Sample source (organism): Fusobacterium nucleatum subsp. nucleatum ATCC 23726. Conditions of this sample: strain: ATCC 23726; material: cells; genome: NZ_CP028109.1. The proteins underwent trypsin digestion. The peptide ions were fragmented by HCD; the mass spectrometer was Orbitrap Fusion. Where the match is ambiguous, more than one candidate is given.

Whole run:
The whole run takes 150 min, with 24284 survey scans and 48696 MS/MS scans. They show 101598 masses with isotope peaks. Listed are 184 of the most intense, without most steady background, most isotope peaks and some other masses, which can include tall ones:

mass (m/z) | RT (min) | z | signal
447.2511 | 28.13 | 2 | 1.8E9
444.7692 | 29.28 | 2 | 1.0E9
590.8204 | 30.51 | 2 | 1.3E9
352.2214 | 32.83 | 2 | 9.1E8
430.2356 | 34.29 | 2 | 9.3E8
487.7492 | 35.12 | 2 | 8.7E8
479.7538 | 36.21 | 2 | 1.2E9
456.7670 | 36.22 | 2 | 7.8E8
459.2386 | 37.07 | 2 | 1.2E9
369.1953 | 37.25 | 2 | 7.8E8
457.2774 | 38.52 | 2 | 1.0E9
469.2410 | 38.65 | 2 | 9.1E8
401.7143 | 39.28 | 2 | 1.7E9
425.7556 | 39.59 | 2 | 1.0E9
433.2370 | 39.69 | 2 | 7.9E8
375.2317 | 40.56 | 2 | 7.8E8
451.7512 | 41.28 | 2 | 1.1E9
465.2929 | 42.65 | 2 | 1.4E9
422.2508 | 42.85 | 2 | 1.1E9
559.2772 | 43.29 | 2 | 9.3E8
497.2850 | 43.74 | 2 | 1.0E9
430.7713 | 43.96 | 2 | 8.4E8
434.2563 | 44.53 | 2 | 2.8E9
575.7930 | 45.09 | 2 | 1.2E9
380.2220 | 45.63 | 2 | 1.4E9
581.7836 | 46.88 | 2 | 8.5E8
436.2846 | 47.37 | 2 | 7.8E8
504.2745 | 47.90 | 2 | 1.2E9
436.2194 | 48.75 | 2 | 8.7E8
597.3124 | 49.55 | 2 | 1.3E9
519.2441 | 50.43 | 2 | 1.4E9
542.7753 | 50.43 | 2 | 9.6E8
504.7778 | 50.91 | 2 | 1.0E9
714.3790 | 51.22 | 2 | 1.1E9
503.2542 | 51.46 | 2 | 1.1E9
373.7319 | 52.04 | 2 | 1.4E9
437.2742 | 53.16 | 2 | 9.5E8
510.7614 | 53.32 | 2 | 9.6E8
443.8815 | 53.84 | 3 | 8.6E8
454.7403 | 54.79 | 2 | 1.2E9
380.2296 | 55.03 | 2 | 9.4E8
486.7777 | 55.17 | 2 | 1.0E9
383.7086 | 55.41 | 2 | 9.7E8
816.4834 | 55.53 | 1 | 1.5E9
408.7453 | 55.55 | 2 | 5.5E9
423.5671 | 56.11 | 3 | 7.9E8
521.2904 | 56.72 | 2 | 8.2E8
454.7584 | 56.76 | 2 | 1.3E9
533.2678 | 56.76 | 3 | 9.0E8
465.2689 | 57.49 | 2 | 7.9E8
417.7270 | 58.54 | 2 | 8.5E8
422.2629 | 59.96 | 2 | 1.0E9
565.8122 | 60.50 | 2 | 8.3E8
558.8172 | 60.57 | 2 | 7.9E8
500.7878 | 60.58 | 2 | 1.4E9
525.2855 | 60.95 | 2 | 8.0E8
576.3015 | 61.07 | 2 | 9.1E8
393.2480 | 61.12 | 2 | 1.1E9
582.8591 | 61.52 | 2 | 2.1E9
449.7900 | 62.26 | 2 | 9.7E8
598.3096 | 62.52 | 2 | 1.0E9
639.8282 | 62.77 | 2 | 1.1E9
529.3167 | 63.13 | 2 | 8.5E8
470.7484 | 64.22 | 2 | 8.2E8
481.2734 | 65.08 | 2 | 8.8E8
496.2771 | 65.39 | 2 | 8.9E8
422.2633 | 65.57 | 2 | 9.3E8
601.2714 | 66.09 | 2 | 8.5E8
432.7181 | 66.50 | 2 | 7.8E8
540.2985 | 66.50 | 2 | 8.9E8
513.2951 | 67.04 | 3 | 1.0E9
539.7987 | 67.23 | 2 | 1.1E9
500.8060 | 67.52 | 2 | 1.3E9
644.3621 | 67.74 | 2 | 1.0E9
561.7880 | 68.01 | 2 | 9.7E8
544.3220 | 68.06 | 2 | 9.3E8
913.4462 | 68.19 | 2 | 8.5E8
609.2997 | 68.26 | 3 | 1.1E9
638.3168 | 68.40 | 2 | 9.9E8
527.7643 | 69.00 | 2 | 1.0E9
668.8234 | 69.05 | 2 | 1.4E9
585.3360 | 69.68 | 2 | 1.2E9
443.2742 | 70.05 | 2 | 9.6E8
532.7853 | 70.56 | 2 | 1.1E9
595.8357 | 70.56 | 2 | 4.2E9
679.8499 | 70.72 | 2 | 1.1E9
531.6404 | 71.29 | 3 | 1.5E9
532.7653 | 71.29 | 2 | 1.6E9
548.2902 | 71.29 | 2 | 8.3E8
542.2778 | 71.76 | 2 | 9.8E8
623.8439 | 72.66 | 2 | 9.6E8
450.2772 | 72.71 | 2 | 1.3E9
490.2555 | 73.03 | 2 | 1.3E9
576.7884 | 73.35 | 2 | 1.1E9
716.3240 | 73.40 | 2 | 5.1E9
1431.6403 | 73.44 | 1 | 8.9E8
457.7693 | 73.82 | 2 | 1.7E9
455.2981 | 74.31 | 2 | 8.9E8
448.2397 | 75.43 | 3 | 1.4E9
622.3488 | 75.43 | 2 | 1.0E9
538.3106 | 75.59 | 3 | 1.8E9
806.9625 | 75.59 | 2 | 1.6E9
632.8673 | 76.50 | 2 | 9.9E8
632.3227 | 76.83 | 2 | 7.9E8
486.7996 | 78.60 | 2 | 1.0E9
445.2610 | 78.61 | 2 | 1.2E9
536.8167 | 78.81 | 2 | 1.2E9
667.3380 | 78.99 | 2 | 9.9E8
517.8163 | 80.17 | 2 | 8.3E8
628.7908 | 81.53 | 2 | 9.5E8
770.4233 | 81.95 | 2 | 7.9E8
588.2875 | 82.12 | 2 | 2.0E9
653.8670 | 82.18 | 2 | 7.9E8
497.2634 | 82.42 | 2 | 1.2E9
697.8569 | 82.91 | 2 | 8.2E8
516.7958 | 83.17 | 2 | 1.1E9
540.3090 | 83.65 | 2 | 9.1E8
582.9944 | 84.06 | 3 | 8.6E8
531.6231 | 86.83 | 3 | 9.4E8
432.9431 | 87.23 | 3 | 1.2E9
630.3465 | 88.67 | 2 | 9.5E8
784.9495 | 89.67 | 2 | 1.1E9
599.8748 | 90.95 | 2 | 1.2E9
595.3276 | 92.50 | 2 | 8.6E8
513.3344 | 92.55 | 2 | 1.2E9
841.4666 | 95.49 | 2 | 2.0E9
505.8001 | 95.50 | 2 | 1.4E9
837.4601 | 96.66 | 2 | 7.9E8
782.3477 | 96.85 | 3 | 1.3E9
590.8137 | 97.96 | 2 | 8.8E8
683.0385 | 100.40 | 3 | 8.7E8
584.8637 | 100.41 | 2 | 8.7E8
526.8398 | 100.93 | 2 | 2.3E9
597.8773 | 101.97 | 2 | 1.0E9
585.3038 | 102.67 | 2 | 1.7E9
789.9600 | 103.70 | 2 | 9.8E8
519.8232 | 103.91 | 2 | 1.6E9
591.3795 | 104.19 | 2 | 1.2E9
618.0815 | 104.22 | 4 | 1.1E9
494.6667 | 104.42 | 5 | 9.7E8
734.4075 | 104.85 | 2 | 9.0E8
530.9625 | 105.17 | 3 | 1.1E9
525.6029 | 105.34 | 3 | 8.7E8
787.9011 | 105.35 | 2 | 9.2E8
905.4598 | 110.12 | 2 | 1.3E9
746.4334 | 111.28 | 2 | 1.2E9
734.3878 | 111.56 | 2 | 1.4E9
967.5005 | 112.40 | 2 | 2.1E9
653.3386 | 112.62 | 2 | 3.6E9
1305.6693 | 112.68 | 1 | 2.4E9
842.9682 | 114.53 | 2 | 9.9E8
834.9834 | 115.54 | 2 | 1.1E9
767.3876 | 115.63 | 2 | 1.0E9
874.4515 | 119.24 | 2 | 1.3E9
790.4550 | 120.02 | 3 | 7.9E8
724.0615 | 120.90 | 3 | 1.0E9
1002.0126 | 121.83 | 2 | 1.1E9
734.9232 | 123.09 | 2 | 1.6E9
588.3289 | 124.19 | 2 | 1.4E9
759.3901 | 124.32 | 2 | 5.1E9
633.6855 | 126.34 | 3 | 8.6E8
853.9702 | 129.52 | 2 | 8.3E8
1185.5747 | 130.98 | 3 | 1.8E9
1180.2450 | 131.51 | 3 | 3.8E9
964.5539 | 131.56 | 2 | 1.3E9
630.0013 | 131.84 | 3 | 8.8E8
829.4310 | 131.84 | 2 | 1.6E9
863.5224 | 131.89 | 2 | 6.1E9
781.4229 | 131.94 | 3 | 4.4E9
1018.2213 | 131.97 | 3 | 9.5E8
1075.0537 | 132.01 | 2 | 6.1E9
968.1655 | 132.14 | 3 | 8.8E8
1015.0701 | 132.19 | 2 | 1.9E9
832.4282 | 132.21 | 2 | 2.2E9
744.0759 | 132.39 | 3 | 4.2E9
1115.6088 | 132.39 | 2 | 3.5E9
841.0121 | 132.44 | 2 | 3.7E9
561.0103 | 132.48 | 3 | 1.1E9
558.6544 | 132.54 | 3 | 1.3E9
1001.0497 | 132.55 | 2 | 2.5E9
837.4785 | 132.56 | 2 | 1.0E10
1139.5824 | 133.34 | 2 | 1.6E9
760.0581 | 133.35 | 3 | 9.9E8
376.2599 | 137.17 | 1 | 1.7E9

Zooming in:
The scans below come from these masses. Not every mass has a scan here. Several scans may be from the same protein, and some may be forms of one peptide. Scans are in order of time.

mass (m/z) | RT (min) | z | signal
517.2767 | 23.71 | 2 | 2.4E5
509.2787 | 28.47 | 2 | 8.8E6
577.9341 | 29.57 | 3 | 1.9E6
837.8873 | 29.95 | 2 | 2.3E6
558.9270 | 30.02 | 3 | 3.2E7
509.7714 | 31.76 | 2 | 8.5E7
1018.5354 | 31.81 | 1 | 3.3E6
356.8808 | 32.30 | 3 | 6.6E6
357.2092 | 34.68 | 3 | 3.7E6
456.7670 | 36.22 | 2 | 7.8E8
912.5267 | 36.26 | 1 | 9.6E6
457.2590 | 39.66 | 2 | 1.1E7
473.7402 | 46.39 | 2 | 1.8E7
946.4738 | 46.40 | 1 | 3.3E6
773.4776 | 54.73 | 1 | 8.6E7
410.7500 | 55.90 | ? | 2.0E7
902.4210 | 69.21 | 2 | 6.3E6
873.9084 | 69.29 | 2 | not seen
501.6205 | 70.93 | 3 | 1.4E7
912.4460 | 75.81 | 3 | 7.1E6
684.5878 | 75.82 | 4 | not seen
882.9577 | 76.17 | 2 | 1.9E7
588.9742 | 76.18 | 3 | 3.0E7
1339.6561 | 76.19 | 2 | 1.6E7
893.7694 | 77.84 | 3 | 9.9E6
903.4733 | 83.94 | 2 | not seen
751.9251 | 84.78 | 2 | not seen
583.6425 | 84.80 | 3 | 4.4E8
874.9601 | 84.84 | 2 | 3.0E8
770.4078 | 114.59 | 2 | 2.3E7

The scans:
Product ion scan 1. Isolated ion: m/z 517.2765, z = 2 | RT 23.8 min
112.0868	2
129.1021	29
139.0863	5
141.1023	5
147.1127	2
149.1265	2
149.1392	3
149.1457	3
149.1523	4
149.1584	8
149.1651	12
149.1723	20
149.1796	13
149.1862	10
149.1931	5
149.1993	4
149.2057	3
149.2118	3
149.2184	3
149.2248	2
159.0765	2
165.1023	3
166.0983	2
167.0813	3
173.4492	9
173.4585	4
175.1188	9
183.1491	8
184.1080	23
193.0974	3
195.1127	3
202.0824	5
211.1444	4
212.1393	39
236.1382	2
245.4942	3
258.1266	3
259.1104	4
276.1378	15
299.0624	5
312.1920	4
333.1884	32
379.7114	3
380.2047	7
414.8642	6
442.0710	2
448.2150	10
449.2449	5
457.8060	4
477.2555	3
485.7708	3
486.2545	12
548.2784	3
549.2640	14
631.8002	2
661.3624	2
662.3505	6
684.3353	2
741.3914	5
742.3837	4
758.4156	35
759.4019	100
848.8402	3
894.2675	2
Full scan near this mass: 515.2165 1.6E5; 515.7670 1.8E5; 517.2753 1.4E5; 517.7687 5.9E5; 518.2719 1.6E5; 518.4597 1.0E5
Peak assignments: y(1) (175.1188), y(3) (333.1884), y(5) (548.2784), y(6) (661.3624), y(7) (758.4156), y(7)^2 (379.7114), b(2) (276.1378), y(7)-NH3 (741.3914), b(2)-CH4SO (212.1393), b(2)-H2O (258.1266), b(2)-NH3 (259.1104), b(6)-NH3 (684.3353), int. PIT (312.1920), immonium R-NH3 (112.0868)
Rank 1: M[Oxidation]KPITNGTR
Confidence: 80%

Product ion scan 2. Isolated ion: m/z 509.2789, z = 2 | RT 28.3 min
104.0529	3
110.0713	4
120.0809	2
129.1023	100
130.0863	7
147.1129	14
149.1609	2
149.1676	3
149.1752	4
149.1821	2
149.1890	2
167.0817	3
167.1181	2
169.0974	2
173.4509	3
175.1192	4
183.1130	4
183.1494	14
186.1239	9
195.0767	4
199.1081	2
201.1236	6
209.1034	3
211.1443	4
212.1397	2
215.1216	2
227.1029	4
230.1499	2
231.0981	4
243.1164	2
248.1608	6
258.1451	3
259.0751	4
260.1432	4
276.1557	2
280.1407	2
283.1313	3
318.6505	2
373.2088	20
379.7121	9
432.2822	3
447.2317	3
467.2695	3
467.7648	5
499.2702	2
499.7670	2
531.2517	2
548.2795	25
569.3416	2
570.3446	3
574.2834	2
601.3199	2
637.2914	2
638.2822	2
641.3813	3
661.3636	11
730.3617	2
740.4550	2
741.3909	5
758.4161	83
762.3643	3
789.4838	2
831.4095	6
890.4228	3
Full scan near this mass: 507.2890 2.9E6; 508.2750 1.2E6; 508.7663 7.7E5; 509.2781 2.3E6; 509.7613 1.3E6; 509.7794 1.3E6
Peak assignments: y(1) (175.1192), y(4) (447.2317), y(5) (548.2795), y(6) (661.3636), y(7) (758.4161), y(7)^2 (379.7121), b(2) (260.1432), y(5)-NH3 (531.2517), y(7)-NH3 (741.3909), b(2)-NH3 (243.1164), immonium M (104.0529)
Rank 1: MKPITNGTR
Confidence: 90%

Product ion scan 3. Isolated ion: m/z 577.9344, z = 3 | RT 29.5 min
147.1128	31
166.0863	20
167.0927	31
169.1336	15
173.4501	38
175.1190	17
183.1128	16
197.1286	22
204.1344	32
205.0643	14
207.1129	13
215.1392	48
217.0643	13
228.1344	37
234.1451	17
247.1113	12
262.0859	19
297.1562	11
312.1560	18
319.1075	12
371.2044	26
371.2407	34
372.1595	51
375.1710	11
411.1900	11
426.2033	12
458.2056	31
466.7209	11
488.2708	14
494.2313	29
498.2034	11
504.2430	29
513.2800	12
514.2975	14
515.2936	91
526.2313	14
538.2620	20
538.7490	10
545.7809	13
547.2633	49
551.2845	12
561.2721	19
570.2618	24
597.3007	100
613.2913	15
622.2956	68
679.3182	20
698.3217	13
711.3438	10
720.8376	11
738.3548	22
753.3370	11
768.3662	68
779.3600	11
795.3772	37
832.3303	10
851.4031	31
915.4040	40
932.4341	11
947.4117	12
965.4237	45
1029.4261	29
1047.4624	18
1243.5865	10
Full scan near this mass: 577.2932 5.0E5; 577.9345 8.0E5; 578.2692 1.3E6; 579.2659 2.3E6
Peak assignments: y(1) (147.1128), y(2) (204.1344), y(3)^2 (167.0927), y(6) (504.2430), y(7) (698.3217), y(8) (795.3772), y(9) (932.4341), y(9)^2 (466.7209), y(10) (1047.4624), y(12) (1243.5865), y(12)^2 (622.2956), y(13)^2 (679.3182), b(3) (228.1344), b(4) (375.1710), y(9)-NH3 (915.4040), y(9)-NH3^2 (458.2056), y(12)-H2O^2 (613.2913), int. PVD (312.1560)
Rank 1: GAVM[Oxidation]NPVDHPH[Carbamidomethyl]GGGEGK
Confidence: 60%

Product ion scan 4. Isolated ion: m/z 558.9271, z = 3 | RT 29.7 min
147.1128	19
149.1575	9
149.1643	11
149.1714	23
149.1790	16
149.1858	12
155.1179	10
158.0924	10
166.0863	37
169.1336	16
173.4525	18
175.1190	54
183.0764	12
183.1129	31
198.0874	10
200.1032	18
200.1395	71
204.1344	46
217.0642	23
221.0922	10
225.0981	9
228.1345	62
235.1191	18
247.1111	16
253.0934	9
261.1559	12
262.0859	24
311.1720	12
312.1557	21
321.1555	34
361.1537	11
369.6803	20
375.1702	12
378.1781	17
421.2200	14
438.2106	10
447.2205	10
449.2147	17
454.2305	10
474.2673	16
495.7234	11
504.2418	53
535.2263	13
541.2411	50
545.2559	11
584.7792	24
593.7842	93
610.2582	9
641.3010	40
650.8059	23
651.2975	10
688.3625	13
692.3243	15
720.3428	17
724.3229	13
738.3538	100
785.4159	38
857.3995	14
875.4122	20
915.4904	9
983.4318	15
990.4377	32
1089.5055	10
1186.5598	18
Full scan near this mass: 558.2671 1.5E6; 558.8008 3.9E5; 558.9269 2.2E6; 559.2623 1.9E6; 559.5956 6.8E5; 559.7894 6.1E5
Peak assignments: y(1) (147.1128), y(2) (204.1344), y(5) (447.2205), y(6) (504.2418), y(7) (641.3010), y(7)^2 (321.1555), y(8) (738.3538), y(8)^2 (369.6803), y(9) (875.4122), y(9)^2 (438.2106), y(10) (990.4377), y(10)^2 (495.7234), y(11) (1089.5055), y(11)^2 (545.2559), y(12) (1186.5598), y(12)^2 (593.7842), y(13)^2 (650.8059), y(14)^2 (724.3229), b(3) (228.1345), b(4) (375.1702), y(8)-H2O (720.3428), y(9)-H2O (857.3995), y(12)-H2O^2 (584.7792), y(14)-CH4SO^2 (692.3243), b(4)-CH4SO (311.1720), a(3) (200.1395), int. DH-CO (225.0981), int. HP (235.1191), int. VM[Oxidation] (247.1111), int. DH (253.0934), int. M[Oxidation]N (262.0859), int. PVD (312.1557), int. VM[Oxidation]N (361.1537), int. PVDH (449.2147), int. PHGGGE (535.2263)
Rank 1: GAVM[Oxidation]NPVDHPHGGGEGK
Confidence: 99%

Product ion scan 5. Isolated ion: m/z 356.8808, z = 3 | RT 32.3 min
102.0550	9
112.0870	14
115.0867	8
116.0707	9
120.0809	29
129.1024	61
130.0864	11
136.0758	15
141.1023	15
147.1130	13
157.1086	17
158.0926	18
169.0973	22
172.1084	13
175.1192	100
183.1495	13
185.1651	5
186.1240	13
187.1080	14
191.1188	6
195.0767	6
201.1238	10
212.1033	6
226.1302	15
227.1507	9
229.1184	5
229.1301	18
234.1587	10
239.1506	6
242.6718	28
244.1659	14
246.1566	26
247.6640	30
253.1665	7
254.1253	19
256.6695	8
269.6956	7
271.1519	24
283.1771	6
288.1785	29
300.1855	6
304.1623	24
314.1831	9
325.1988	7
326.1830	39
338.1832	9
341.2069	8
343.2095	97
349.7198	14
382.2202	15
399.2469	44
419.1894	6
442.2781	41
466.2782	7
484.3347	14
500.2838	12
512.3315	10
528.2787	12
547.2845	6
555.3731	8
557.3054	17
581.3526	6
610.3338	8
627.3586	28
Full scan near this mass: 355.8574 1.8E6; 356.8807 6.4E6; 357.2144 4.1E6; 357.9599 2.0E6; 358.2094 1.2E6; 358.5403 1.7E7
Peak assignments: y(1) (175.1192), y(2) (246.1566), y(3) (343.2095), y(3)^2 (172.1084), y(4) (442.2781), y(5) (557.3054), b(2) (271.1519), b(3) (399.2469), b(4) (512.3315), b(4)^2 (256.6695), b(5) (627.3586), b(5)^2 (314.1831), y(1)-H2O (157.1086), y(1)-NH3 (158.0926), y(2)-NH3 (229.1301), y(3)-H2O (325.1988), y(3)-NH3 (326.1830), b(2)-NH3 (254.1253), b(3)-NH3 (382.2202), b(4)-H2O^2 (247.6640), b(5)-NH3 (610.3338), a(4) (484.3347), int. PA-CO (141.1023), int. PA (169.0973), int. LD-CO (201.1238), int. LD (229.1184), immonium R-NH3 (112.0870)
Rank 1: RNKLDVPAR
Confidence: 99%

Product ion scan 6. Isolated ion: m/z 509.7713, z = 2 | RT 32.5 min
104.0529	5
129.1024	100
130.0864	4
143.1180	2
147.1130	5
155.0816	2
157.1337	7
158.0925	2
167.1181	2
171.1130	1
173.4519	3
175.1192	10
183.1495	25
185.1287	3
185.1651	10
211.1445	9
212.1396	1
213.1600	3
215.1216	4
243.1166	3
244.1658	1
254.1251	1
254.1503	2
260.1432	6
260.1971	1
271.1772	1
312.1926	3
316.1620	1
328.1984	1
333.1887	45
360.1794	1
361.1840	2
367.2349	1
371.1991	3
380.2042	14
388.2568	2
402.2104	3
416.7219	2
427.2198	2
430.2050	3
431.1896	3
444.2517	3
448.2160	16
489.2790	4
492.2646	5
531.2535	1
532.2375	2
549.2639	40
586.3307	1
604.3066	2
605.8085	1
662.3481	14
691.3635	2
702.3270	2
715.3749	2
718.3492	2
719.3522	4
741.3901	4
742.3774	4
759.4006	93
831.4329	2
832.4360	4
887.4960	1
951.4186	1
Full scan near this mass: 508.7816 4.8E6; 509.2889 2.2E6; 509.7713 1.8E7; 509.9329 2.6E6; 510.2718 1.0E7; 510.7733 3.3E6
Against scan 2, this peptide measures about 0.98 Da heavier. Recurring here: scan 2's b(2) and y(1). Shifted by that mass, divided by the ion's charge: that scan's y(4) to 448.2160, y(5) to 549.2639, y(6) to 662.3481, y(7) to 759.4006, y(7)^2 to 380.2042.
Peak assignments: y(1) (175.1192), y(3) (333.1887), y(4) (448.2160), y(5) (549.2639), y(6) (662.3481), y(7) (759.4006), y(7)^2 (380.2042), y(8) (887.4960), y(8)^2 (444.2517), b(2) (260.1432), y(1)-NH3 (158.0925), y(3)-NH3 (316.1620), y(4)-H2O (430.2050), y(4)-NH3 (431.1896), y(5)-H2O (531.2535), y(5)-NH3 (532.2375), y(7)-H2O (741.3901), y(7)-NH3 (742.3774), y(7)-H2O^2 (371.1991), b(2)-NH3 (243.1166), int. PI-CO (183.1495), int. PI (211.1445), int. PIT (312.1926), int. PITN[Deamidated] (427.2198), immonium M (104.0529)
Rank 1: MKPITN[Deamidated]GTR
Confidence: 99%

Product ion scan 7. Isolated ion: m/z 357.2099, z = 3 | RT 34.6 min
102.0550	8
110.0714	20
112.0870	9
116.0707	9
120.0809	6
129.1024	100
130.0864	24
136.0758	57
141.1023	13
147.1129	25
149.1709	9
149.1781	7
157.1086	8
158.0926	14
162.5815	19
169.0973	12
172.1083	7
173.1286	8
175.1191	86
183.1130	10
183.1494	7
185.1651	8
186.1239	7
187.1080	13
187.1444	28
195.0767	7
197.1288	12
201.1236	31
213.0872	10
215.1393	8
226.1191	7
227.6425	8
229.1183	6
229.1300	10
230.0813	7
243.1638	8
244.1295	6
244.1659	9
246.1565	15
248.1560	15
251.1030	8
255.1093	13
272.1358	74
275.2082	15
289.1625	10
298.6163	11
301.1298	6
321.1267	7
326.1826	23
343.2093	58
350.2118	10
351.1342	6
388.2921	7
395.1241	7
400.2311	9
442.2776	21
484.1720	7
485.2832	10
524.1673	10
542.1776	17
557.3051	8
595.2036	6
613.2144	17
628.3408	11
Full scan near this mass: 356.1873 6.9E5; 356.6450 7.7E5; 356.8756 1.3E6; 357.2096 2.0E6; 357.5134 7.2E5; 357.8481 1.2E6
Against scan 5, this peptide measures about 0.99 Da heavier. The peaks in common include that scan's y(1), y(2), y(3), y(3)^2, y(4) and y(5). Shifted by that mass: scan 5's b(2) to 272.1358, b(3) to 400.2311, b(5) to 628.3408.
Peak assignments: y(1) (175.1191), y(2) (246.1565), y(3) (343.2093), y(3)^2 (172.1083), y(4) (442.2776), y(5) (557.3051), b(2) (272.1358), b(3) (400.2311), b(5) (628.3408), y(1)-H2O (157.1086), y(1)-NH3 (158.0926), y(2)-NH3 (229.1300), y(3)-NH3 (326.1826), b(2)-NH3 (255.1093), b(4)-H2O^2 (248.1560), immonium R-NH3 (112.0870)
Rank 1: RN[Deamidated]KLDVPAR
Confidence: 90%

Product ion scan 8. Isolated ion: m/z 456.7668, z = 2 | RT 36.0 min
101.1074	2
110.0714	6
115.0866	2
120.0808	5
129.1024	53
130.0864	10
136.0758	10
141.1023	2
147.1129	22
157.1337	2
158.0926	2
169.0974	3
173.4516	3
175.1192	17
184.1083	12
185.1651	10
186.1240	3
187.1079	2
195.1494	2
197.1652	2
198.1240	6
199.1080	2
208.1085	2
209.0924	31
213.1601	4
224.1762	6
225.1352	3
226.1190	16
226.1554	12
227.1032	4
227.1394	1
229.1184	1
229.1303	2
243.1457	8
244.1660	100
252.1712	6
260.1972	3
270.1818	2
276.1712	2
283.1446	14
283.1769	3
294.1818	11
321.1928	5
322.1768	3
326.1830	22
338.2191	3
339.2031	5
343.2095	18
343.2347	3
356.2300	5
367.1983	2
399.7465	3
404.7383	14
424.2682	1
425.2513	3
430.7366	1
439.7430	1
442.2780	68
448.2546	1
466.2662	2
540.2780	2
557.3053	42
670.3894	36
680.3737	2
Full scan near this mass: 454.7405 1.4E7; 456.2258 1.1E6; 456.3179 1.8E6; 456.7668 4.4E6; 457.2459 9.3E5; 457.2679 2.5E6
Compared with scan 5, this peptide measures about 156.10 Da lighter. The peaks in common include that scan's y(1), y(3), y(4) and y(5). Moved by the same mass: scan 5's b(3) to 243.1457 (b(2) here), b(4) to 356.2300 (b(3) here).
Peak assignments: y(1) (175.1192), y(3) (343.2095), y(4) (442.2780), y(5) (557.3053), y(6) (670.3894), y(7)^2 (399.7465), b(2) (243.1457), b(3) (356.2300), y(1)-NH3 (158.0926), y(2)-NH3 (229.1303), y(3)-NH3 (326.1830), y(4)-H2O (424.2682), y(4)-NH3 (425.2513), y(5)-NH3 (540.2780), b(2)-H2O (225.1352), b(2)-NH3 (226.1190), b(3)-H2O (338.2191), b(3)-NH3 (339.2031), precursor-NH3^2 (448.2546), immonium K (101.1074)
Rank 1: NKLDVPAR
Confidence: 99%

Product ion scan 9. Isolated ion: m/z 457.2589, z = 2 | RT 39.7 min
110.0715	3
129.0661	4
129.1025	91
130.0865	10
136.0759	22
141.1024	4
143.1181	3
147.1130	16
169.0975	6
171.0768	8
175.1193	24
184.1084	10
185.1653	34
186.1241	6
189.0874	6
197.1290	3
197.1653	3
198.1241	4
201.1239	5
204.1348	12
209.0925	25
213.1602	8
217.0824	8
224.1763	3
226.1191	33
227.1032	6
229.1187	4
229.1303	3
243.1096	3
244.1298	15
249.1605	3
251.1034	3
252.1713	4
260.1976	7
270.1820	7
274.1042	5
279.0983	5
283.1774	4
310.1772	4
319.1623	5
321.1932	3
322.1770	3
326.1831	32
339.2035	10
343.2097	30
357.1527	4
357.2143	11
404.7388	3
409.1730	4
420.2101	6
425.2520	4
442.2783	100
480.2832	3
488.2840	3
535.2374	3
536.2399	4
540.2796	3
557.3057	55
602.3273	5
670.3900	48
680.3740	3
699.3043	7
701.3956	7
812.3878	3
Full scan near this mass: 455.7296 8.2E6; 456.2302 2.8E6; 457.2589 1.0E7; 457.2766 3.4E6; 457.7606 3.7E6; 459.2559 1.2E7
Against scan 8, the neutral mass is about 0.98 Da heavier. Recurring here: that scan's y(1), y(3), y(4), y(5) and y(6). Shifted by that mass: scan 8's b(2) to 244.1298, b(3) to 357.2143.
Peak assignments: y(1) (175.1193), y(3) (343.2097), y(4) (442.2783), y(5) (557.3057), y(6) (670.3900), b(2) (244.1298), b(3) (357.2143), y(2)-NH3 (229.1303), y(3)-NH3 (326.1831), y(4)-NH3 (425.2520), y(5)-NH3 (540.2796), b(2)-H2O (226.1191), b(2)-NH3 (227.1032), b(3)-H2O (339.2035), int. PA-CO (141.1024), int. PA (169.0975), int. VP (197.1290), int. LD-CO (201.1239), int. LD (229.1187)
Rank 1: N[Deamidated]KLDVPAR
Confidence: 95%

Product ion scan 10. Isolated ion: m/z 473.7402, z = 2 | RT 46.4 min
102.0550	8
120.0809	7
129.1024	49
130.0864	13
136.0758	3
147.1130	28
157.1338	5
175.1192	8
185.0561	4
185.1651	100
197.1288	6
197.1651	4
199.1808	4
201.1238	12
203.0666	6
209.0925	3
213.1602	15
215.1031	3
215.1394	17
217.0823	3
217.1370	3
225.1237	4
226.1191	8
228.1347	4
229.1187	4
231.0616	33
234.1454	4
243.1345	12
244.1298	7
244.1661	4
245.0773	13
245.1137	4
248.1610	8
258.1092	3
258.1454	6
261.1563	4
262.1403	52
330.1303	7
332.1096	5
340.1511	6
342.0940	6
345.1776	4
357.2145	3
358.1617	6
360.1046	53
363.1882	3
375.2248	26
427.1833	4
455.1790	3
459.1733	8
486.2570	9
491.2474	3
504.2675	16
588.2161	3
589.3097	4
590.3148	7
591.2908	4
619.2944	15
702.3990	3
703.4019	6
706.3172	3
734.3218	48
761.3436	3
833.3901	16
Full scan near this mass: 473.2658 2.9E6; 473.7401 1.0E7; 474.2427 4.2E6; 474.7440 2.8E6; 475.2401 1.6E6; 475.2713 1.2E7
Peak assignments: y(1) (147.1130), y(2) (262.1403), y(3) (375.2248), y(4) (504.2675), y(5) (619.2944), y(6) (734.3218), y(7) (833.3901), b(2) (213.1602), y(1)-H2O (129.1024), y(1)-NH3 (130.0864), y(2)-H2O (244.1298), y(2)-NH3 (245.1137), y(3)-H2O (357.2145), y(4)-H2O (486.2570), a(2) (185.1651), int. LD-CO (201.1238), int. N[Deamidated]D-CO (203.0666), int. VN[Deamidated] (215.1031), int. EL-CO (215.1394), int. DE-CO (217.0823), int. EL-H2O (225.1237), int. LD (229.1187), int. N[Deamidated]D (231.0616), int. EL (243.1345), int. DE (245.0773), int. VN[Deamidated]D (330.1303), int. DEL-H2O (340.1511), int. N[Deamidated]DE-H2O (342.0940), int. DEL (358.1617), int. N[Deamidated]DE (360.1046), int. VN[Deamidated]DE (459.1733), immonium E (102.0550)
Rank 1: LVN[Deamidated]DELDK
Confidence: 99%

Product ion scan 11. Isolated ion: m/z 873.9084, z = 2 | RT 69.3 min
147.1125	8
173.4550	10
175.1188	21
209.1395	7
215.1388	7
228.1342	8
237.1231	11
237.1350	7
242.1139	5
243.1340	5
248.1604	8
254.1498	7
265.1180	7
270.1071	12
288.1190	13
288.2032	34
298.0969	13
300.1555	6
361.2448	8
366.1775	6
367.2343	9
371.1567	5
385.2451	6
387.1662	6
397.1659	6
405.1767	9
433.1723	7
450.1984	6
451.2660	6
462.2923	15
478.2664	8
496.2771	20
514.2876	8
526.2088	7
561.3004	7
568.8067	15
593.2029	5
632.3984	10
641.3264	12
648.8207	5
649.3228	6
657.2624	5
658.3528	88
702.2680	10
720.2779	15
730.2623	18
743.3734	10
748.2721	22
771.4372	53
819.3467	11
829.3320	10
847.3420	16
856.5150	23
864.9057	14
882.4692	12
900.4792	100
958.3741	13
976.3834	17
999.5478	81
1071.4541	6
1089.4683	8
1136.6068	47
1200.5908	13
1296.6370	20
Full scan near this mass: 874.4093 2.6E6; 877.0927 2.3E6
Peak assignments: y(1) (175.1188), y(2) (288.2032), y(5) (561.3004), y(6) (658.3528), y(7) (771.4372), y(8) (900.4792), y(9) (999.5478), y(10) (1136.6068), y(10)^2 (568.8067), y(11) (1296.6370), y(11)^2 (648.8207), b(3) (288.1190), b(6) (748.2721), b(7) (847.3420), b(8) (976.3834), b(9) (1089.4683), y(6)-NH3 (641.3264), y(8)-H2O (882.4692), b(3)-H2O (270.1071), b(4)-H2O (433.1723), b(5)-H2O (593.2029), b(6)-H2O (730.2623), b(7)-H2O (829.3320), b(8)-H2O (958.3741), b(9)-H2O (1071.4541), a(6) (720.2779), a(7) (819.3467), precursor-H2O^2 (864.9057), int. HV-CO (209.1395), int. EL-CO (215.1388), int. TY-CO (237.1231), int. HV (237.1350), int. PSG (242.1139), int. EL (243.1340), int. TY (265.1180), int. C[Carbamidomethyl]H (298.0969), int. GEL (300.1555), int. HVE (366.1775), int. PSGE (371.1567), int. C[Carbamidomethyl]HV (397.1659), int. C[Carbamidomethyl]HVE (526.2088), y(11)^2 13C (649.3228)
Rank 1: EGTYC[Carbamidomethyl]HVELPSGELR
Confidence: 99%

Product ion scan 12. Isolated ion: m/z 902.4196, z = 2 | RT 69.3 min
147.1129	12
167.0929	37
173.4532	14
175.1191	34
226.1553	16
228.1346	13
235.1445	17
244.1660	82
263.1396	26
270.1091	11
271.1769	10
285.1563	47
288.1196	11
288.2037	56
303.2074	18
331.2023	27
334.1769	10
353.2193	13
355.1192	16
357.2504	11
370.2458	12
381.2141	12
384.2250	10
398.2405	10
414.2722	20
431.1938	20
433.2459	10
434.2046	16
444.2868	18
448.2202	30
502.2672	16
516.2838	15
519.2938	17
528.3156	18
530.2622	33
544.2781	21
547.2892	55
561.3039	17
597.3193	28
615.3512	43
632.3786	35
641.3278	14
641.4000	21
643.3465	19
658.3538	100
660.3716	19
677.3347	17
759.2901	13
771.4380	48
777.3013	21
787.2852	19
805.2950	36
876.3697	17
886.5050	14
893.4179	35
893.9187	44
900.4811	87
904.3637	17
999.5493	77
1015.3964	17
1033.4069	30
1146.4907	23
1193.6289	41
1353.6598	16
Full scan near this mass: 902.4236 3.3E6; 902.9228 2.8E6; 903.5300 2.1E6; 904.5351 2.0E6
Relative to scan 11, this peptide measures about 57.02 Da heavier. Recurring here: scan 11's b(3), y(1), y(2), y(5), y(6), y(7), y(8) and y(9). Shifted by that mass: that scan's b(6) to 805.2950, b(7) to 904.3637, b(8) to 1033.4069, b(9) to 1146.4907, y(10) to 1193.6289.
Peak assignments: y(1) (175.1191), y(2) (288.2037), y(5) (561.3039), y(6) (658.3538), y(7) (771.4380), y(8) (900.4811), y(9) (999.5493), y(10) (1193.6289), y(10)^2 (597.3193), y(11) (1353.6598), y(11)^2 (677.3347), b(3) (288.1196), b(6) (805.2950), b(7) (904.3637), b(8) (1033.4069), b(9) (1146.4907), y(2)-NH3 (271.1769), y(5)-NH3 (544.2781), y(6)-NH3 (641.3278), b(3)-H2O (270.1091), b(6)-H2O (787.2852), b(8)-H2O (1015.3964), a(6) (777.3013), a(7) (876.3697), precursor-H2O^2 (893.4179), int. C[Carbamidomethyl]H[Carbamidomethyl] (355.1192), precursor-H2O^2 13C (893.9187)
Rank 1: EGTYC[Carbamidomethyl]H[Carbamidomethyl]VELPSGELR
Confidence: 90%

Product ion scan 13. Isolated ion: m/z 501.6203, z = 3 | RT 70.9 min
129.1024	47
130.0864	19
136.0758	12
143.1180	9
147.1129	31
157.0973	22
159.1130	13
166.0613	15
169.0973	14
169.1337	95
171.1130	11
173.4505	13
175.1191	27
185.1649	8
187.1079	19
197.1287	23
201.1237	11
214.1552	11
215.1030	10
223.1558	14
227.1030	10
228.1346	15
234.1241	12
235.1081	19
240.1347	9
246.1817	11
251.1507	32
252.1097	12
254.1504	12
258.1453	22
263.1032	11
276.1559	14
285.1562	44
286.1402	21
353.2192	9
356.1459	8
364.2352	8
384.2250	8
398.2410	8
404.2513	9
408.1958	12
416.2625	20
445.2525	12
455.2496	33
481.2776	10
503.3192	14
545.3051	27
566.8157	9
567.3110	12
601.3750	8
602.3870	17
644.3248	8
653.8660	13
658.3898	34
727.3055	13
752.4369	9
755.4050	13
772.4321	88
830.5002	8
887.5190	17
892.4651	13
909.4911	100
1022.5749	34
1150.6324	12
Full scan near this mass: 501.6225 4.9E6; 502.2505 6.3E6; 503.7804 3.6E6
Peak assignments: y(1) (175.1191), y(3) (416.2625), y(4) (545.3051), y(5) (658.3898), y(6) (772.4321), y(7) (909.4911), y(7)^2 (455.2496), y(8) (1022.5749), y(9) (1150.6324), y(11)^2 (653.8660), b(2) (197.1287), b(3) (254.1504), b(4) (353.2192), b(5) (481.2776), y(6)-NH3 (755.4050), y(7)-NH3 (892.4651), y(9)-H2O^2 (566.8157), y(9)-NH3^2 (567.3110), a(2) (169.1337), int. VG-CO (129.1024), int. VG (157.0973), int. IH-CO (223.1558), int. VQ (228.1346), int. IH (251.1507), int. HN (252.1097), int. GVQ (285.1562), int. VGVQ (384.2250), int. GVQI (398.2410)
Rank 1: PVGVQIHNIELQR
Confidence: 99%

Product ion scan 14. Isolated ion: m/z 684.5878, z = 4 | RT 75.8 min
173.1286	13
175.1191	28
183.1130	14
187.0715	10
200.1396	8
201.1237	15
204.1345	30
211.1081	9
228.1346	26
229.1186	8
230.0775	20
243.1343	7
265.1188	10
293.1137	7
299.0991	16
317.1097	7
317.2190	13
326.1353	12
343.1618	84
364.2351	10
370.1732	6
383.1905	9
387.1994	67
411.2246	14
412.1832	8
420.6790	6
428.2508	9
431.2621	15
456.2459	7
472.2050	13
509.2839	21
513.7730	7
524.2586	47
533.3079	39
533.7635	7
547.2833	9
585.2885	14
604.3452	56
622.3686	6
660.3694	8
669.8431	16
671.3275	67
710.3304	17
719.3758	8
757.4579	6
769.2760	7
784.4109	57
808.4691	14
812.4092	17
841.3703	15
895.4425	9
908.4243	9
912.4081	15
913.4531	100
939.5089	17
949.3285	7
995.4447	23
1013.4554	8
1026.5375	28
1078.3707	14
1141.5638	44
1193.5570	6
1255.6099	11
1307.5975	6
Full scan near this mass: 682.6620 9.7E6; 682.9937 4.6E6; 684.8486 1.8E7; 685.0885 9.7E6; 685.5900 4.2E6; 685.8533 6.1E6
Peak assignments: y(2) (204.1345), y(3) (317.2190), y(4) (431.2621), y(7) (757.4579), y(12)^2 (669.8431), y(13)^2 (719.3758), y(15)^2 (812.4092), b(3) (364.2351), b(6) (710.3304), b(7) (841.3703), b(8) (912.4081), b(9) (1013.4554), b(7)-H2O^2 (412.1832), b(9)-H2O (995.4447)
Rank 1: LIHGEC[Carbamidomethyl]MATVGEVGNSEH[Carbamidomethyl]NLVNIGK
Confidence: 35%
Also possible: LIHGEC[Carbamidomethyl]MATVGEVGNSEH[Carbamidomethyl]NLVNLGK, 35%
Leucine and isoleucine cannot be told apart here.

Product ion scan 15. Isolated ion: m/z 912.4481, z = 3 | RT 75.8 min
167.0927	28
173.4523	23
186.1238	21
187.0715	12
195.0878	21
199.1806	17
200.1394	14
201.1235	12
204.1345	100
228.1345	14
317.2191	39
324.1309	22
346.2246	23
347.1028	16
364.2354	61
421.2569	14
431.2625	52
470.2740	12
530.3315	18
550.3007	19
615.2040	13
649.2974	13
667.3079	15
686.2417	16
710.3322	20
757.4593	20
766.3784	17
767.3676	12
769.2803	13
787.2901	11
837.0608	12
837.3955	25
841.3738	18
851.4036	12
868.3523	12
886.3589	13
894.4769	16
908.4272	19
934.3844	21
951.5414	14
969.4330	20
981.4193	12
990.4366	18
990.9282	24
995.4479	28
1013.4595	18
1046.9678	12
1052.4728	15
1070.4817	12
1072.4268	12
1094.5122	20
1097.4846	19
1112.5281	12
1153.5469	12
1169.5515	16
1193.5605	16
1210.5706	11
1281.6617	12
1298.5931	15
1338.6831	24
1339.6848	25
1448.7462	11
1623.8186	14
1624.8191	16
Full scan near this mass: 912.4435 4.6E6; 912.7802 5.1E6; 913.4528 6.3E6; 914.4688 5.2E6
Peak assignments: y(2) (204.1345), y(3) (317.2191), y(4) (431.2625), y(5) (530.3315), y(7) (757.4593), y(8) (951.5414), y(11) (1281.6617), y(12) (1338.6831), y(15) (1623.8186), y(23)^3 (837.0608), b(3) (364.2354), b(4) (421.2569), b(5) (550.3007), b(6) (710.3322), b(7) (841.3738), b(9) (1013.4595), b(10) (1112.5281), b(11) (1169.5515), b(12) (1298.5931), b(19)^2 (1046.9678), y(2)-H2O (186.1238), b(3)-H2O (346.2246), b(9)-H2O (995.4479), b(10)-H2O (1094.5122), a(2) (199.1806), int. HG-CO (167.0927), int. GE (187.0715), int. HG (195.0878), int. NL-CO (200.1394), int. TV (201.1235), int. NL (228.1345), int. EH[Carbamidomethyl] (324.1309), int. GEC[Carbamidomethyl] (347.1028), y(23)^3 13C (837.3955), y(12) 13C (1339.6848), y(15) 13C (1624.8191)
Rank 1: LIHGEC[Carbamidomethyl]MATVGEVGNSEH[Carbamidomethyl]NLVNIGK
Confidence: 45%
Also possible: LIHGEC[Carbamidomethyl]MATVGEVGNSEH[Carbamidomethyl]NLVNLGK, 45%
Leucine and isoleucine cannot be told apart here.

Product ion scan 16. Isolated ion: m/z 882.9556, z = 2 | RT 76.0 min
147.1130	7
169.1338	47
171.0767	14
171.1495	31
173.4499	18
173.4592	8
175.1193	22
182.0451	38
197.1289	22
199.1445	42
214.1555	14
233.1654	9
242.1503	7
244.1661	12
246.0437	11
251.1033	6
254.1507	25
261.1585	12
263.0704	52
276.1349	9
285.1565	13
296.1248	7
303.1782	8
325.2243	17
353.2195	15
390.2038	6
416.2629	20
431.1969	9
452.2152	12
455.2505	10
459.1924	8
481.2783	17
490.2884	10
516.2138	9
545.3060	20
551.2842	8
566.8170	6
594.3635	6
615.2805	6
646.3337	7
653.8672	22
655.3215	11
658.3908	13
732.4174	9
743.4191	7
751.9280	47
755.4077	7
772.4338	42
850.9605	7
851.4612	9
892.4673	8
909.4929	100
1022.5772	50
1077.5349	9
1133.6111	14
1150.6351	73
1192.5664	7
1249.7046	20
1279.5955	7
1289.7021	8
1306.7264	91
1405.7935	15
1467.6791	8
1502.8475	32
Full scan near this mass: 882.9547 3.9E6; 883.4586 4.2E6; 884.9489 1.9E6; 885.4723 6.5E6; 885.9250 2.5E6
Compared with scan 13, this peptide measures about 262.06 Da heavier. The peaks in common include scan 13's y(4), y(5), y(6), y(7), y(7)^2, y(8), y(9) and y(11)^2. Shifted by that mass: that scan's b(2) to 459.1924 (b(4) here), b(3) to 516.2138 (b(5) here), b(4) to 615.2805 (b(6) here).
Peak assignments: y(1) (175.1193), y(2) (303.1782), y(3) (416.2629), y(4) (545.3060), y(5) (658.3908), y(6) (772.4338), y(7) (909.4929), y(7)^2 (455.2505), y(8) (1022.5772), y(9) (1150.6351), y(10) (1249.7046), y(11) (1306.7264), y(11)^2 (653.8672), y(12) (1405.7935), y(13) (1502.8475), y(13)^2 (751.9280), b(2) (263.0704), b(4) (459.1924), b(5) (516.2138), b(6) (615.2805), y(6)-NH3 (755.4077), y(7)-NH3 (892.4673), y(9)-NH3 (1133.6111), y(9)-H2O^2 (566.8170), y(11)-NH3 (1289.7021), y(13)-NH3^2 (743.4191), b(3)-CH4SO (296.1248), b(5)-CH4SO (452.2152), b(6)-CH4SO (551.2842), a(4) (431.1969), precursor-CH4SO^2 (850.9605), int. PV-CO (169.1338), int. PV (197.1289), int. QI-CO (214.1555), int. QI (242.1503), int. PVG (254.1507), int. GVQ (285.1565), int. PVGV (353.2195), int. PVGVQ (481.2783), int. PVGVQI (594.3635), precursor-CH4SO^2 13C (851.4612)
Rank 1: DM[Oxidation]PVGVQIHNIELQR
Confidence: 99%

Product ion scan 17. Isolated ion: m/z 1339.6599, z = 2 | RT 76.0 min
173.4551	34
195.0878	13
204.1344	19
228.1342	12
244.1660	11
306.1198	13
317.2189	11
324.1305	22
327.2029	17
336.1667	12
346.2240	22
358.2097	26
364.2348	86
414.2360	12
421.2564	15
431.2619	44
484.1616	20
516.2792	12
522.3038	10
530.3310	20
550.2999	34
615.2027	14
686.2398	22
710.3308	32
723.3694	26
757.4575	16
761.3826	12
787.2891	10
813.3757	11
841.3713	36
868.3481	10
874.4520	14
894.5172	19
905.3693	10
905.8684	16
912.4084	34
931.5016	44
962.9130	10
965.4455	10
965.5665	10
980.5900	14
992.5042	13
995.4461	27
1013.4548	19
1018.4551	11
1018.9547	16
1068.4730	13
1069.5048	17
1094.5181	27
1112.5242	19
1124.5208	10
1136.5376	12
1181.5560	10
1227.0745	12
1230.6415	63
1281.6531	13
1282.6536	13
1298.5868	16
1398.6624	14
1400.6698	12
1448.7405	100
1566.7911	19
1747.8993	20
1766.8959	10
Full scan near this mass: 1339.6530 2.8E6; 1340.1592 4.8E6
Peak assignments: y(2) (204.1344), y(3) (317.2189), y(4) (431.2619), y(5) (530.3310), y(7) (757.4575), y(8) (894.5172), y(12) (1281.6531), y(15) (1566.7911), y(17) (1766.8959), b(3) (364.2348), b(4) (421.2564), b(5) (550.2999), b(6) (710.3308), b(7) (841.3713), b(8) (912.4084), b(9) (1013.4548), b(10) (1112.5242), b(12) (1298.5868), b(19)^2 (1018.4551), b(21)^2 (1124.5208), b(22)^2 (1181.5560), y(4)-NH3 (414.2360), b(3)-H2O (346.2240), b(9)-H2O (995.4461), b(10)-H2O (1094.5181), a(5) (522.3038), a(7) (813.3757), int. HG (195.0878), int. NL (228.1342), int. HGE-H2O (306.1198), int. HGE (324.1305), int. NLV (327.2029), int. HGEC[Carbamidomethyl] (484.1616), b(19)^2 13C (1018.9547), y(12) 13C (1282.6536)
Rank 1: LIHGEC[Carbamidomethyl]MATVGEVGNSEHNLVNIGK
Confidence: 50%
Also possible: LIHGEC[Carbamidomethyl]MATVGEVGNSEHNLVNLGK, 50%
Leucine and isoleucine cannot be told apart here.

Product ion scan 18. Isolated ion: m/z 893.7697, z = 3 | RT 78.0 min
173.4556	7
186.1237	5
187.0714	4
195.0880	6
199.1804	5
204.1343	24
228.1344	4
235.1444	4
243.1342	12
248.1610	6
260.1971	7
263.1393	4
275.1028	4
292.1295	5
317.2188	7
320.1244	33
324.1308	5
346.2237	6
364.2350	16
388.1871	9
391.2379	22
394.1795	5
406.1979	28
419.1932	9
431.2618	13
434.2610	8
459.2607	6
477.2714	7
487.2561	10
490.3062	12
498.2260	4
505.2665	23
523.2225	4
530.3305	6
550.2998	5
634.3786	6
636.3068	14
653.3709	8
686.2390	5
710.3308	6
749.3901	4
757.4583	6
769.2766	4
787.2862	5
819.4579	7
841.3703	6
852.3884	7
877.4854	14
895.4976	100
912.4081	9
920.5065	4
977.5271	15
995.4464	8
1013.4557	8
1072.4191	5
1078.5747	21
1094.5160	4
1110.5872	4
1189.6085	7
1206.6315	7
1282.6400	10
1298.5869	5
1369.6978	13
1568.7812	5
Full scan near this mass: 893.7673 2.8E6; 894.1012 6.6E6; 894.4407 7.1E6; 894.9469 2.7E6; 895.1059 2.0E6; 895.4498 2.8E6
Peak assignments: y(2) (204.1343), y(3) (317.2188), y(4) (431.2618), y(5) (530.3305), y(7) (757.4583), y(10) (1110.5872), y(12) (1282.6400), b(3) (364.2350), b(5) (550.2998), b(6) (710.3308), b(7) (841.3703), b(8) (912.4081), b(9) (1013.4557), b(12) (1298.5869), y(2)-H2O (186.1237), y(8)-NH3 (877.4854), b(3)-H2O (346.2237), b(9)-H2O (995.4464), b(9)-H2O^2 (498.2260), b(10)-H2O (1094.5160), a(2) (199.1804), int. HGE (324.1308)
Rank 1: LIHGEC[Carbamidomethyl]MATVGEVGN[Deamidated]SEHNLVNIGK
Confidence: 45%
Also possible: LIHGEC[Carbamidomethyl]MATVGEVGN[Deamidated]SEHNLVNLGK, 45%
Leucine and isoleucine cannot be told apart here.

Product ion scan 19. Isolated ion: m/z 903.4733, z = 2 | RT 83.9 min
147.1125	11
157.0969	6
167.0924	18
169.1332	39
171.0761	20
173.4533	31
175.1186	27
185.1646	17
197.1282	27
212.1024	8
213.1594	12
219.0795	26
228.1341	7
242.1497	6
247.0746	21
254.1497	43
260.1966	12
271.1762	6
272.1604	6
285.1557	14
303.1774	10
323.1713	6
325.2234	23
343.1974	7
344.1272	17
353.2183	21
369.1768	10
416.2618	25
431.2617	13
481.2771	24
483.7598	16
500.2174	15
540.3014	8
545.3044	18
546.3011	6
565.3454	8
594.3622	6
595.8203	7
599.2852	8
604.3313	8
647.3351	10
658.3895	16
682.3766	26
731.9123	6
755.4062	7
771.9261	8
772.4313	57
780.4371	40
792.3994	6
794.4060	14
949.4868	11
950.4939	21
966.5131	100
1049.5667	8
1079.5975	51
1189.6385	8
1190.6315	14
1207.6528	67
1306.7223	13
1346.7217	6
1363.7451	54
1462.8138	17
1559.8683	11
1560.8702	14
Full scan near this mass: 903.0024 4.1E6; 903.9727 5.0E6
Relative to scan 16, this peptide measures about 41.04 Da heavier. The peaks in common include scan 16's y(1), y(2), y(3), y(4), y(5) and y(6). Shifted by that mass: that scan's b(4) to 500.2174 (b(5) here).
Peak assignments: y(1) (175.1186), y(2) (303.1774), y(3) (416.2618), y(4) (545.3044), y(5) (658.3895), y(6) (772.4313), y(7) (966.5131), y(7)^2 (483.7598), y(8) (1079.5975), y(8)^2 (540.3014), y(9) (1207.6528), y(9)^2 (604.3313), y(10) (1306.7223), y(11) (1363.7451), y(11)^2 (682.3766), y(12) (1462.8138), y(12)^2 (731.9123), y(13) (1559.8683), y(13)^2 (780.4371), b(2) (247.0746), b(3) (344.1272), b(5) (500.2174), b(6) (599.2852), y(6)-NH3 (755.4062), y(7)-NH3 (949.4868), y(9)-H2O (1189.6385), y(9)-NH3 (1190.6315), y(9)-NH3^2 (595.8203), y(11)-NH3 (1346.7217), y(13)-NH3^2 (771.9261), a(2) (219.0795), int. VG (157.0969), int. PV-CO (169.1332), int. PV (197.1282), int. VQ (228.1341), int. QI (242.1497), int. PVG (254.1497), int. GVQ (285.1557), int. PVGV (353.2183), int. PVGVQ (481.2771), int. PVGVQI (594.3622), y(13) 13C (1560.8702)
Rank 1: DMPVGVQIH[Carbamidomethyl]NIELQR
Confidence: 90%

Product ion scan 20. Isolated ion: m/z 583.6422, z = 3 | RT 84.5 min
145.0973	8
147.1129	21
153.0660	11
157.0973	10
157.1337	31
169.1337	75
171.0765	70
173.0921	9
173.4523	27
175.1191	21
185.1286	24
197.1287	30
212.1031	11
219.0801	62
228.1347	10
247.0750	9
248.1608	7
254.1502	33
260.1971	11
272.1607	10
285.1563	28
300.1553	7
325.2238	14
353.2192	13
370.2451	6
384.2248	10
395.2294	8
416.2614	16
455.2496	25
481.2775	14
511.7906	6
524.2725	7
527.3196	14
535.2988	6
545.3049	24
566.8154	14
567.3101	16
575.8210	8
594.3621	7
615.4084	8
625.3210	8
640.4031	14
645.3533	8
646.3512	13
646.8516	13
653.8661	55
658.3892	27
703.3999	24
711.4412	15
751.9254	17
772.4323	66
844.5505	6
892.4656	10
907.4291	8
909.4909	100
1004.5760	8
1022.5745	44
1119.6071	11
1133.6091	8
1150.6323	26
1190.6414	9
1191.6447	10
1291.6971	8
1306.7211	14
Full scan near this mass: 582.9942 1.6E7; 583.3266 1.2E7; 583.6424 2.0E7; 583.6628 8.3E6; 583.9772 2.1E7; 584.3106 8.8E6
Compared with scan 19, the neutral mass is about 57.03 Da lighter. Shared peaks include that scan's b(2), y(1), y(3), y(4), y(5) and y(6). Shifted by that mass, divided by the ion's charge: scan 19's y(7) to 909.4909, y(7)^2 to 455.2496, y(8) to 1022.5745, y(8)^2 to 511.7906, y(9) to 1150.6323.
Peak assignments: y(1) (175.1191), y(3) (416.2614), y(4) (545.3049), y(5) (658.3892), y(6) (772.4323), y(7) (909.4909), y(7)^2 (455.2496), y(8) (1022.5745), y(8)^2 (511.7906), y(9) (1150.6323), y(9)^2 (575.8210), y(11) (1306.7211), y(11)^2 (653.8661), y(12)^2 (703.3999), y(13)^2 (751.9254), b(2) (247.0750), y(7)-NH3 (892.4656), y(9)-NH3 (1133.6091), y(9)-H2O^2 (566.8154), y(9)-NH3^2 (567.3101), y(11)-NH3^2 (645.3533), a(2) (219.0801), int. VG (157.0973), int. PV-CO (169.1337), int. PV (197.1287), int. VQ (228.1347), int. PVG (254.1502), int. GVQ (285.1563), int. PVGV (353.2192), int. VGVQ (384.2248), int. PVGVQ (481.2775), int. PVGVQI (594.3621)
Rank 1: DMPVGVQIHNIELQR
Confidence: 99%
Probably co-isolated: IATGLTADC[Carbamidomethyl]TKLELLK, 3+, precursor 582.99. Ions: y(1) (147.1129), b(2) (185.1286), y(2) (260.1971), y(5) (615.4084), y(7) (844.5505), y(8) (1004.5760), y(9) (1119.6071), y(10) (1190.6414), y(11) (1291.6971)

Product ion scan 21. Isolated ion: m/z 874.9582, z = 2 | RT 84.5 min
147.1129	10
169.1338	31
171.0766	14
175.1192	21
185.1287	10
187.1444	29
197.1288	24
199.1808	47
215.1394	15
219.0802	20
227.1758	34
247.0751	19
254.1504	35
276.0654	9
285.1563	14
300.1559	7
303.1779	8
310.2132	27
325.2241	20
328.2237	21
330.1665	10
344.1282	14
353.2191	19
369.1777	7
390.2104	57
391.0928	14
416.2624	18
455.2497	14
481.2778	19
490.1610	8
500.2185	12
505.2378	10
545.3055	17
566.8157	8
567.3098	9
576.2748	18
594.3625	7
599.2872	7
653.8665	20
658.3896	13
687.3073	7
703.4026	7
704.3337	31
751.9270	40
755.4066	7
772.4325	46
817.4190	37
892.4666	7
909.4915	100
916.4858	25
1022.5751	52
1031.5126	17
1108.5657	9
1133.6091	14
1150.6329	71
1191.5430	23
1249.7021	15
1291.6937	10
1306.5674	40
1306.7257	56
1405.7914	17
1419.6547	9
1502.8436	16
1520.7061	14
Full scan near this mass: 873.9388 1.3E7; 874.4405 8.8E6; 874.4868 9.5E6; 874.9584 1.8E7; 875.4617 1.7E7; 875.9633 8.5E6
Same neutral mass as scan 20, in a different charge state and at about the same time. The peaks in common include scan 20's y(7), y(7)^2, y(8), y(9), y(11), y(11)^2, y(12)^2 and y(13)^2.
Peak assignments: y(1) (175.1192), y(2) (303.1779), y(3) (416.2624), y(4) (545.3055), y(5) (658.3896), y(6) (772.4325), y(7) (909.4915), y(7)^2 (455.2497), y(8) (1022.5751), y(9) (1150.6329), y(10) (1249.7021), y(11) (1306.7257), y(11)^2 (653.8665), y(12) (1405.7914), y(12)^2 (703.4026), y(13) (1502.8436), y(13)^2 (751.9270), b(2) (247.0751), b(3) (344.1282), b(5) (500.2185), b(6) (599.2872), y(6)-NH3 (755.4066), y(7)-NH3 (892.4666), y(9)-NH3 (1133.6091), y(9)-H2O^2 (566.8157), y(9)-NH3^2 (567.3098), a(2) (219.0802), int. PV-CO (169.1338), int. PV (197.1288), int. PVG (254.1504), int. GVQ (285.1563), int. PVGV (353.2191), int. PVGVQ (481.2778), int. PVGVQI (594.3625)
Rank 1: DMPVGVQIHNIELQR
Confidence: 99%
Probably co-isolated: LITIDC[Carbamidomethyl]DVIQADGGTR, 2+, precursor 873.94. Ions: b(2) (227.1758), b(3) (328.2237), y(4) (390.2104), y(5) (505.2378), y(6) (576.2748), y(7) (704.3337), y(8) (817.4190), y(9) (916.4858), y(10) (1031.5126), y(11) (1191.5430), y(12) (1306.5674), y(13) (1419.6547), y(14) (1520.7061)

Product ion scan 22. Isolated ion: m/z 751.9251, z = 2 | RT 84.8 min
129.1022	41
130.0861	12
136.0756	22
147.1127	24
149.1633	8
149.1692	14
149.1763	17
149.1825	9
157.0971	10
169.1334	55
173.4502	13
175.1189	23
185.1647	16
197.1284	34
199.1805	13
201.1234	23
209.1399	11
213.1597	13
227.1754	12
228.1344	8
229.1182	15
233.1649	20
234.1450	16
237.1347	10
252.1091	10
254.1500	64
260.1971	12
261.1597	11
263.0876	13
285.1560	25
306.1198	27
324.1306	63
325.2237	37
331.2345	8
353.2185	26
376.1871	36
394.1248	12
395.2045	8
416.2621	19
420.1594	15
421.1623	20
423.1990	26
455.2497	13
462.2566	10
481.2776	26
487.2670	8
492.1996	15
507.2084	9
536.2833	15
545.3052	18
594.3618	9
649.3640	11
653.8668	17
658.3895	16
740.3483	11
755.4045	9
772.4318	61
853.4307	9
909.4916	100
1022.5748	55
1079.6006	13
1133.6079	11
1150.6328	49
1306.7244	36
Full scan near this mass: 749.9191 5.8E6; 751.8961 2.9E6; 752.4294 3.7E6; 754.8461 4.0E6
Same neutral mass as scan 13, at another charge, but 14 min later. The peaks in common include that scan's y(4), y(5), y(6), y(7), y(7)^2, y(8), y(9) and y(11)^2.
Peak assignments: y(1) (175.1189), y(3) (416.2621), y(4) (545.3052), y(5) (658.3895), y(6) (772.4318), y(7) (909.4916), y(7)^2 (455.2497), y(8) (1022.5748), y(9) (1150.6328), y(11) (1306.7244), y(11)^2 (653.8668), b(2) (197.1284), b(3) (254.1500), b(4) (353.2185), b(5) (481.2776), b(6) (594.3618), y(6)-NH3 (755.4045), y(9)-NH3 (1133.6079), a(2) (169.1334), a(4) (325.2237), int. VG-CO (129.1022), int. VG (157.0971), int. VQ (228.1344), int. HN (252.1091), int. GVQ (285.1560)
Rank 1: PVGVQIHNIELQR
Confidence: 99%

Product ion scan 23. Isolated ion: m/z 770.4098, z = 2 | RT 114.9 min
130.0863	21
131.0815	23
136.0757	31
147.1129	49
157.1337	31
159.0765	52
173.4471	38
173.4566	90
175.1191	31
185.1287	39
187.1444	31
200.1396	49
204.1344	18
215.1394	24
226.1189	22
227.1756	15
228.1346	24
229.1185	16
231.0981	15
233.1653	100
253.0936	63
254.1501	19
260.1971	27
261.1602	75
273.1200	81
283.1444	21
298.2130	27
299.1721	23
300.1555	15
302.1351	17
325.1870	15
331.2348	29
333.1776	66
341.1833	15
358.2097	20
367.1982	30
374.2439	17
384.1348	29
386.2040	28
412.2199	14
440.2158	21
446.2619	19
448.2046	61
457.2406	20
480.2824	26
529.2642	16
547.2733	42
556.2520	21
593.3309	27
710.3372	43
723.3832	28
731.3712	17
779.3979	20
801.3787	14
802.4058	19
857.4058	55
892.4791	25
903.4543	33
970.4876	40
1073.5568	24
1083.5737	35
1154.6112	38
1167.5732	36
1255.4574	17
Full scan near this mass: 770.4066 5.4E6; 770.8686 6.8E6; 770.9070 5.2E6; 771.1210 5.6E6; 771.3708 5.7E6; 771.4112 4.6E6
Peak assignments: y(1) (147.1129), y(3) (333.1776), y(4) (448.2046), y(5) (547.2733), y(6) (710.3372), y(7) (857.4058), y(8) (970.4876), y(9) (1083.5737), y(10) (1154.6112), b(2) (159.0765), b(3) (273.1200), b(4) (386.2040), b(5) (457.2406), y(1)-NH3 (130.0863), y(5)-H2O (529.2642), b(5)-NH3 (440.2158), a(2) (131.0815), a(4) (358.2097), int. IAL (298.2130), int. ANI (299.1721), int. LLF (374.2439), immonium Y (136.0757)
Rank 1: SANIALLFYVDGEK
Confidence: 99%

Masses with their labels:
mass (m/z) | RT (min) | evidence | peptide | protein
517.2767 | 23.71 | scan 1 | M[Oxidation]KPITNGTR (uncertain) | rplB, if the peptide is right
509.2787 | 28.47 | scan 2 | MKPITNGTR | rplB
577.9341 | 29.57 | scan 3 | GAVM[Oxidation]NPVDHPH[Carbamidomethyl]GGGEGK (uncertain) | rplB, if the peptide is right
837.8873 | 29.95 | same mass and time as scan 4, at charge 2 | GAVM[Oxidation]NPVDHPHGGGEGK | rplB
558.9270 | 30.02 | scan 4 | GAVM[Oxidation]NPVDHPHGGGEGK | rplB
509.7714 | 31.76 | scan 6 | MKPITN[Deamidated]GTR | rplB
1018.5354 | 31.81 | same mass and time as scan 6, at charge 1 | MKPITN[Deamidated]GTR | rplB
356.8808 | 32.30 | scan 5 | RNKLDVPAR | rplB
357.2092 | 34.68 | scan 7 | RN[Deamidated]KLDVPAR | rplB
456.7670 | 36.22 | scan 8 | NKLDVPAR | rplB
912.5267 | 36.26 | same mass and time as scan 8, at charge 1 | NKLDVPAR | rplB
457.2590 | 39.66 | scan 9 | N[Deamidated]KLDVPAR | rplB
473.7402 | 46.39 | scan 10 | LVN[Deamidated]DELDK | rplB
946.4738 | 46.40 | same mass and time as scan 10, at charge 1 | LVN[Deamidated]DELDK | rplB
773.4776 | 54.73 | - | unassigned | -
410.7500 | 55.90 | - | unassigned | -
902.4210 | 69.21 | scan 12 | EGTYC[Carbamidomethyl]H[Carbamidomethyl]VELPSGELR | rplB
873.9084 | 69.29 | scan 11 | EGTYC[Carbamidomethyl]HVELPSGELR | rplB
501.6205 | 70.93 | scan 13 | PVGVQIHNIELQR | rplB
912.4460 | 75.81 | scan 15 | LIHGEC[Carbamidomethyl]MATVGEVGNSEH[Carbamidomethyl]NLVNIGK (I or L uncertain) | rplB
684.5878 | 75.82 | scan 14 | LIHGEC[Carbamidomethyl]MATVGEVGNSEH[Carbamidomethyl]NLVNIGK (only a guess) | rplB, if the peptide is right
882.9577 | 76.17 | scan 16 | DM[Oxidation]PVGVQIHNIELQR | rplB
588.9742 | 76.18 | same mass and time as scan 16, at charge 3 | DM[Oxidation]PVGVQIHNIELQR | rplB
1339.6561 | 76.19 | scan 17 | LIHGEC[Carbamidomethyl]MATVGEVGNSEHNLVNIGK (I or L uncertain) | rplB
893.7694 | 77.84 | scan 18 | LIHGEC[Carbamidomethyl]MATVGEVGN[Deamidated]SEHNLVNIGK (I or L uncertain) | rplB
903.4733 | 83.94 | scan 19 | DMPVGVQIH[Carbamidomethyl]NIELQR | rplB
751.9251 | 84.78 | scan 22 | PVGVQIHNIELQR | rplB
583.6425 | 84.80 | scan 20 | DMPVGVQIHNIELQR | rplB
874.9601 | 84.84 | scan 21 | DMPVGVQIHNIELQR | rplB
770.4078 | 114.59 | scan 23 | SANIALLFYVDGEK | rplB

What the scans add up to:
- Scans 2, 4, 5, 6, 7, 8, 9, 10, 11, 12, 13, 15, 16, 17, 18, 19, 20, 21, 22 and 23: 10 peptides of Large ribosomal subunit protein uL2 (rplB, Q8RIF8). These scans cover residues 6-14, 19-26, 69-77, 88-101, 134-148, 168-207 and 222-238 of its 276 residues. Scans 1, 3 and 14 may belong here too.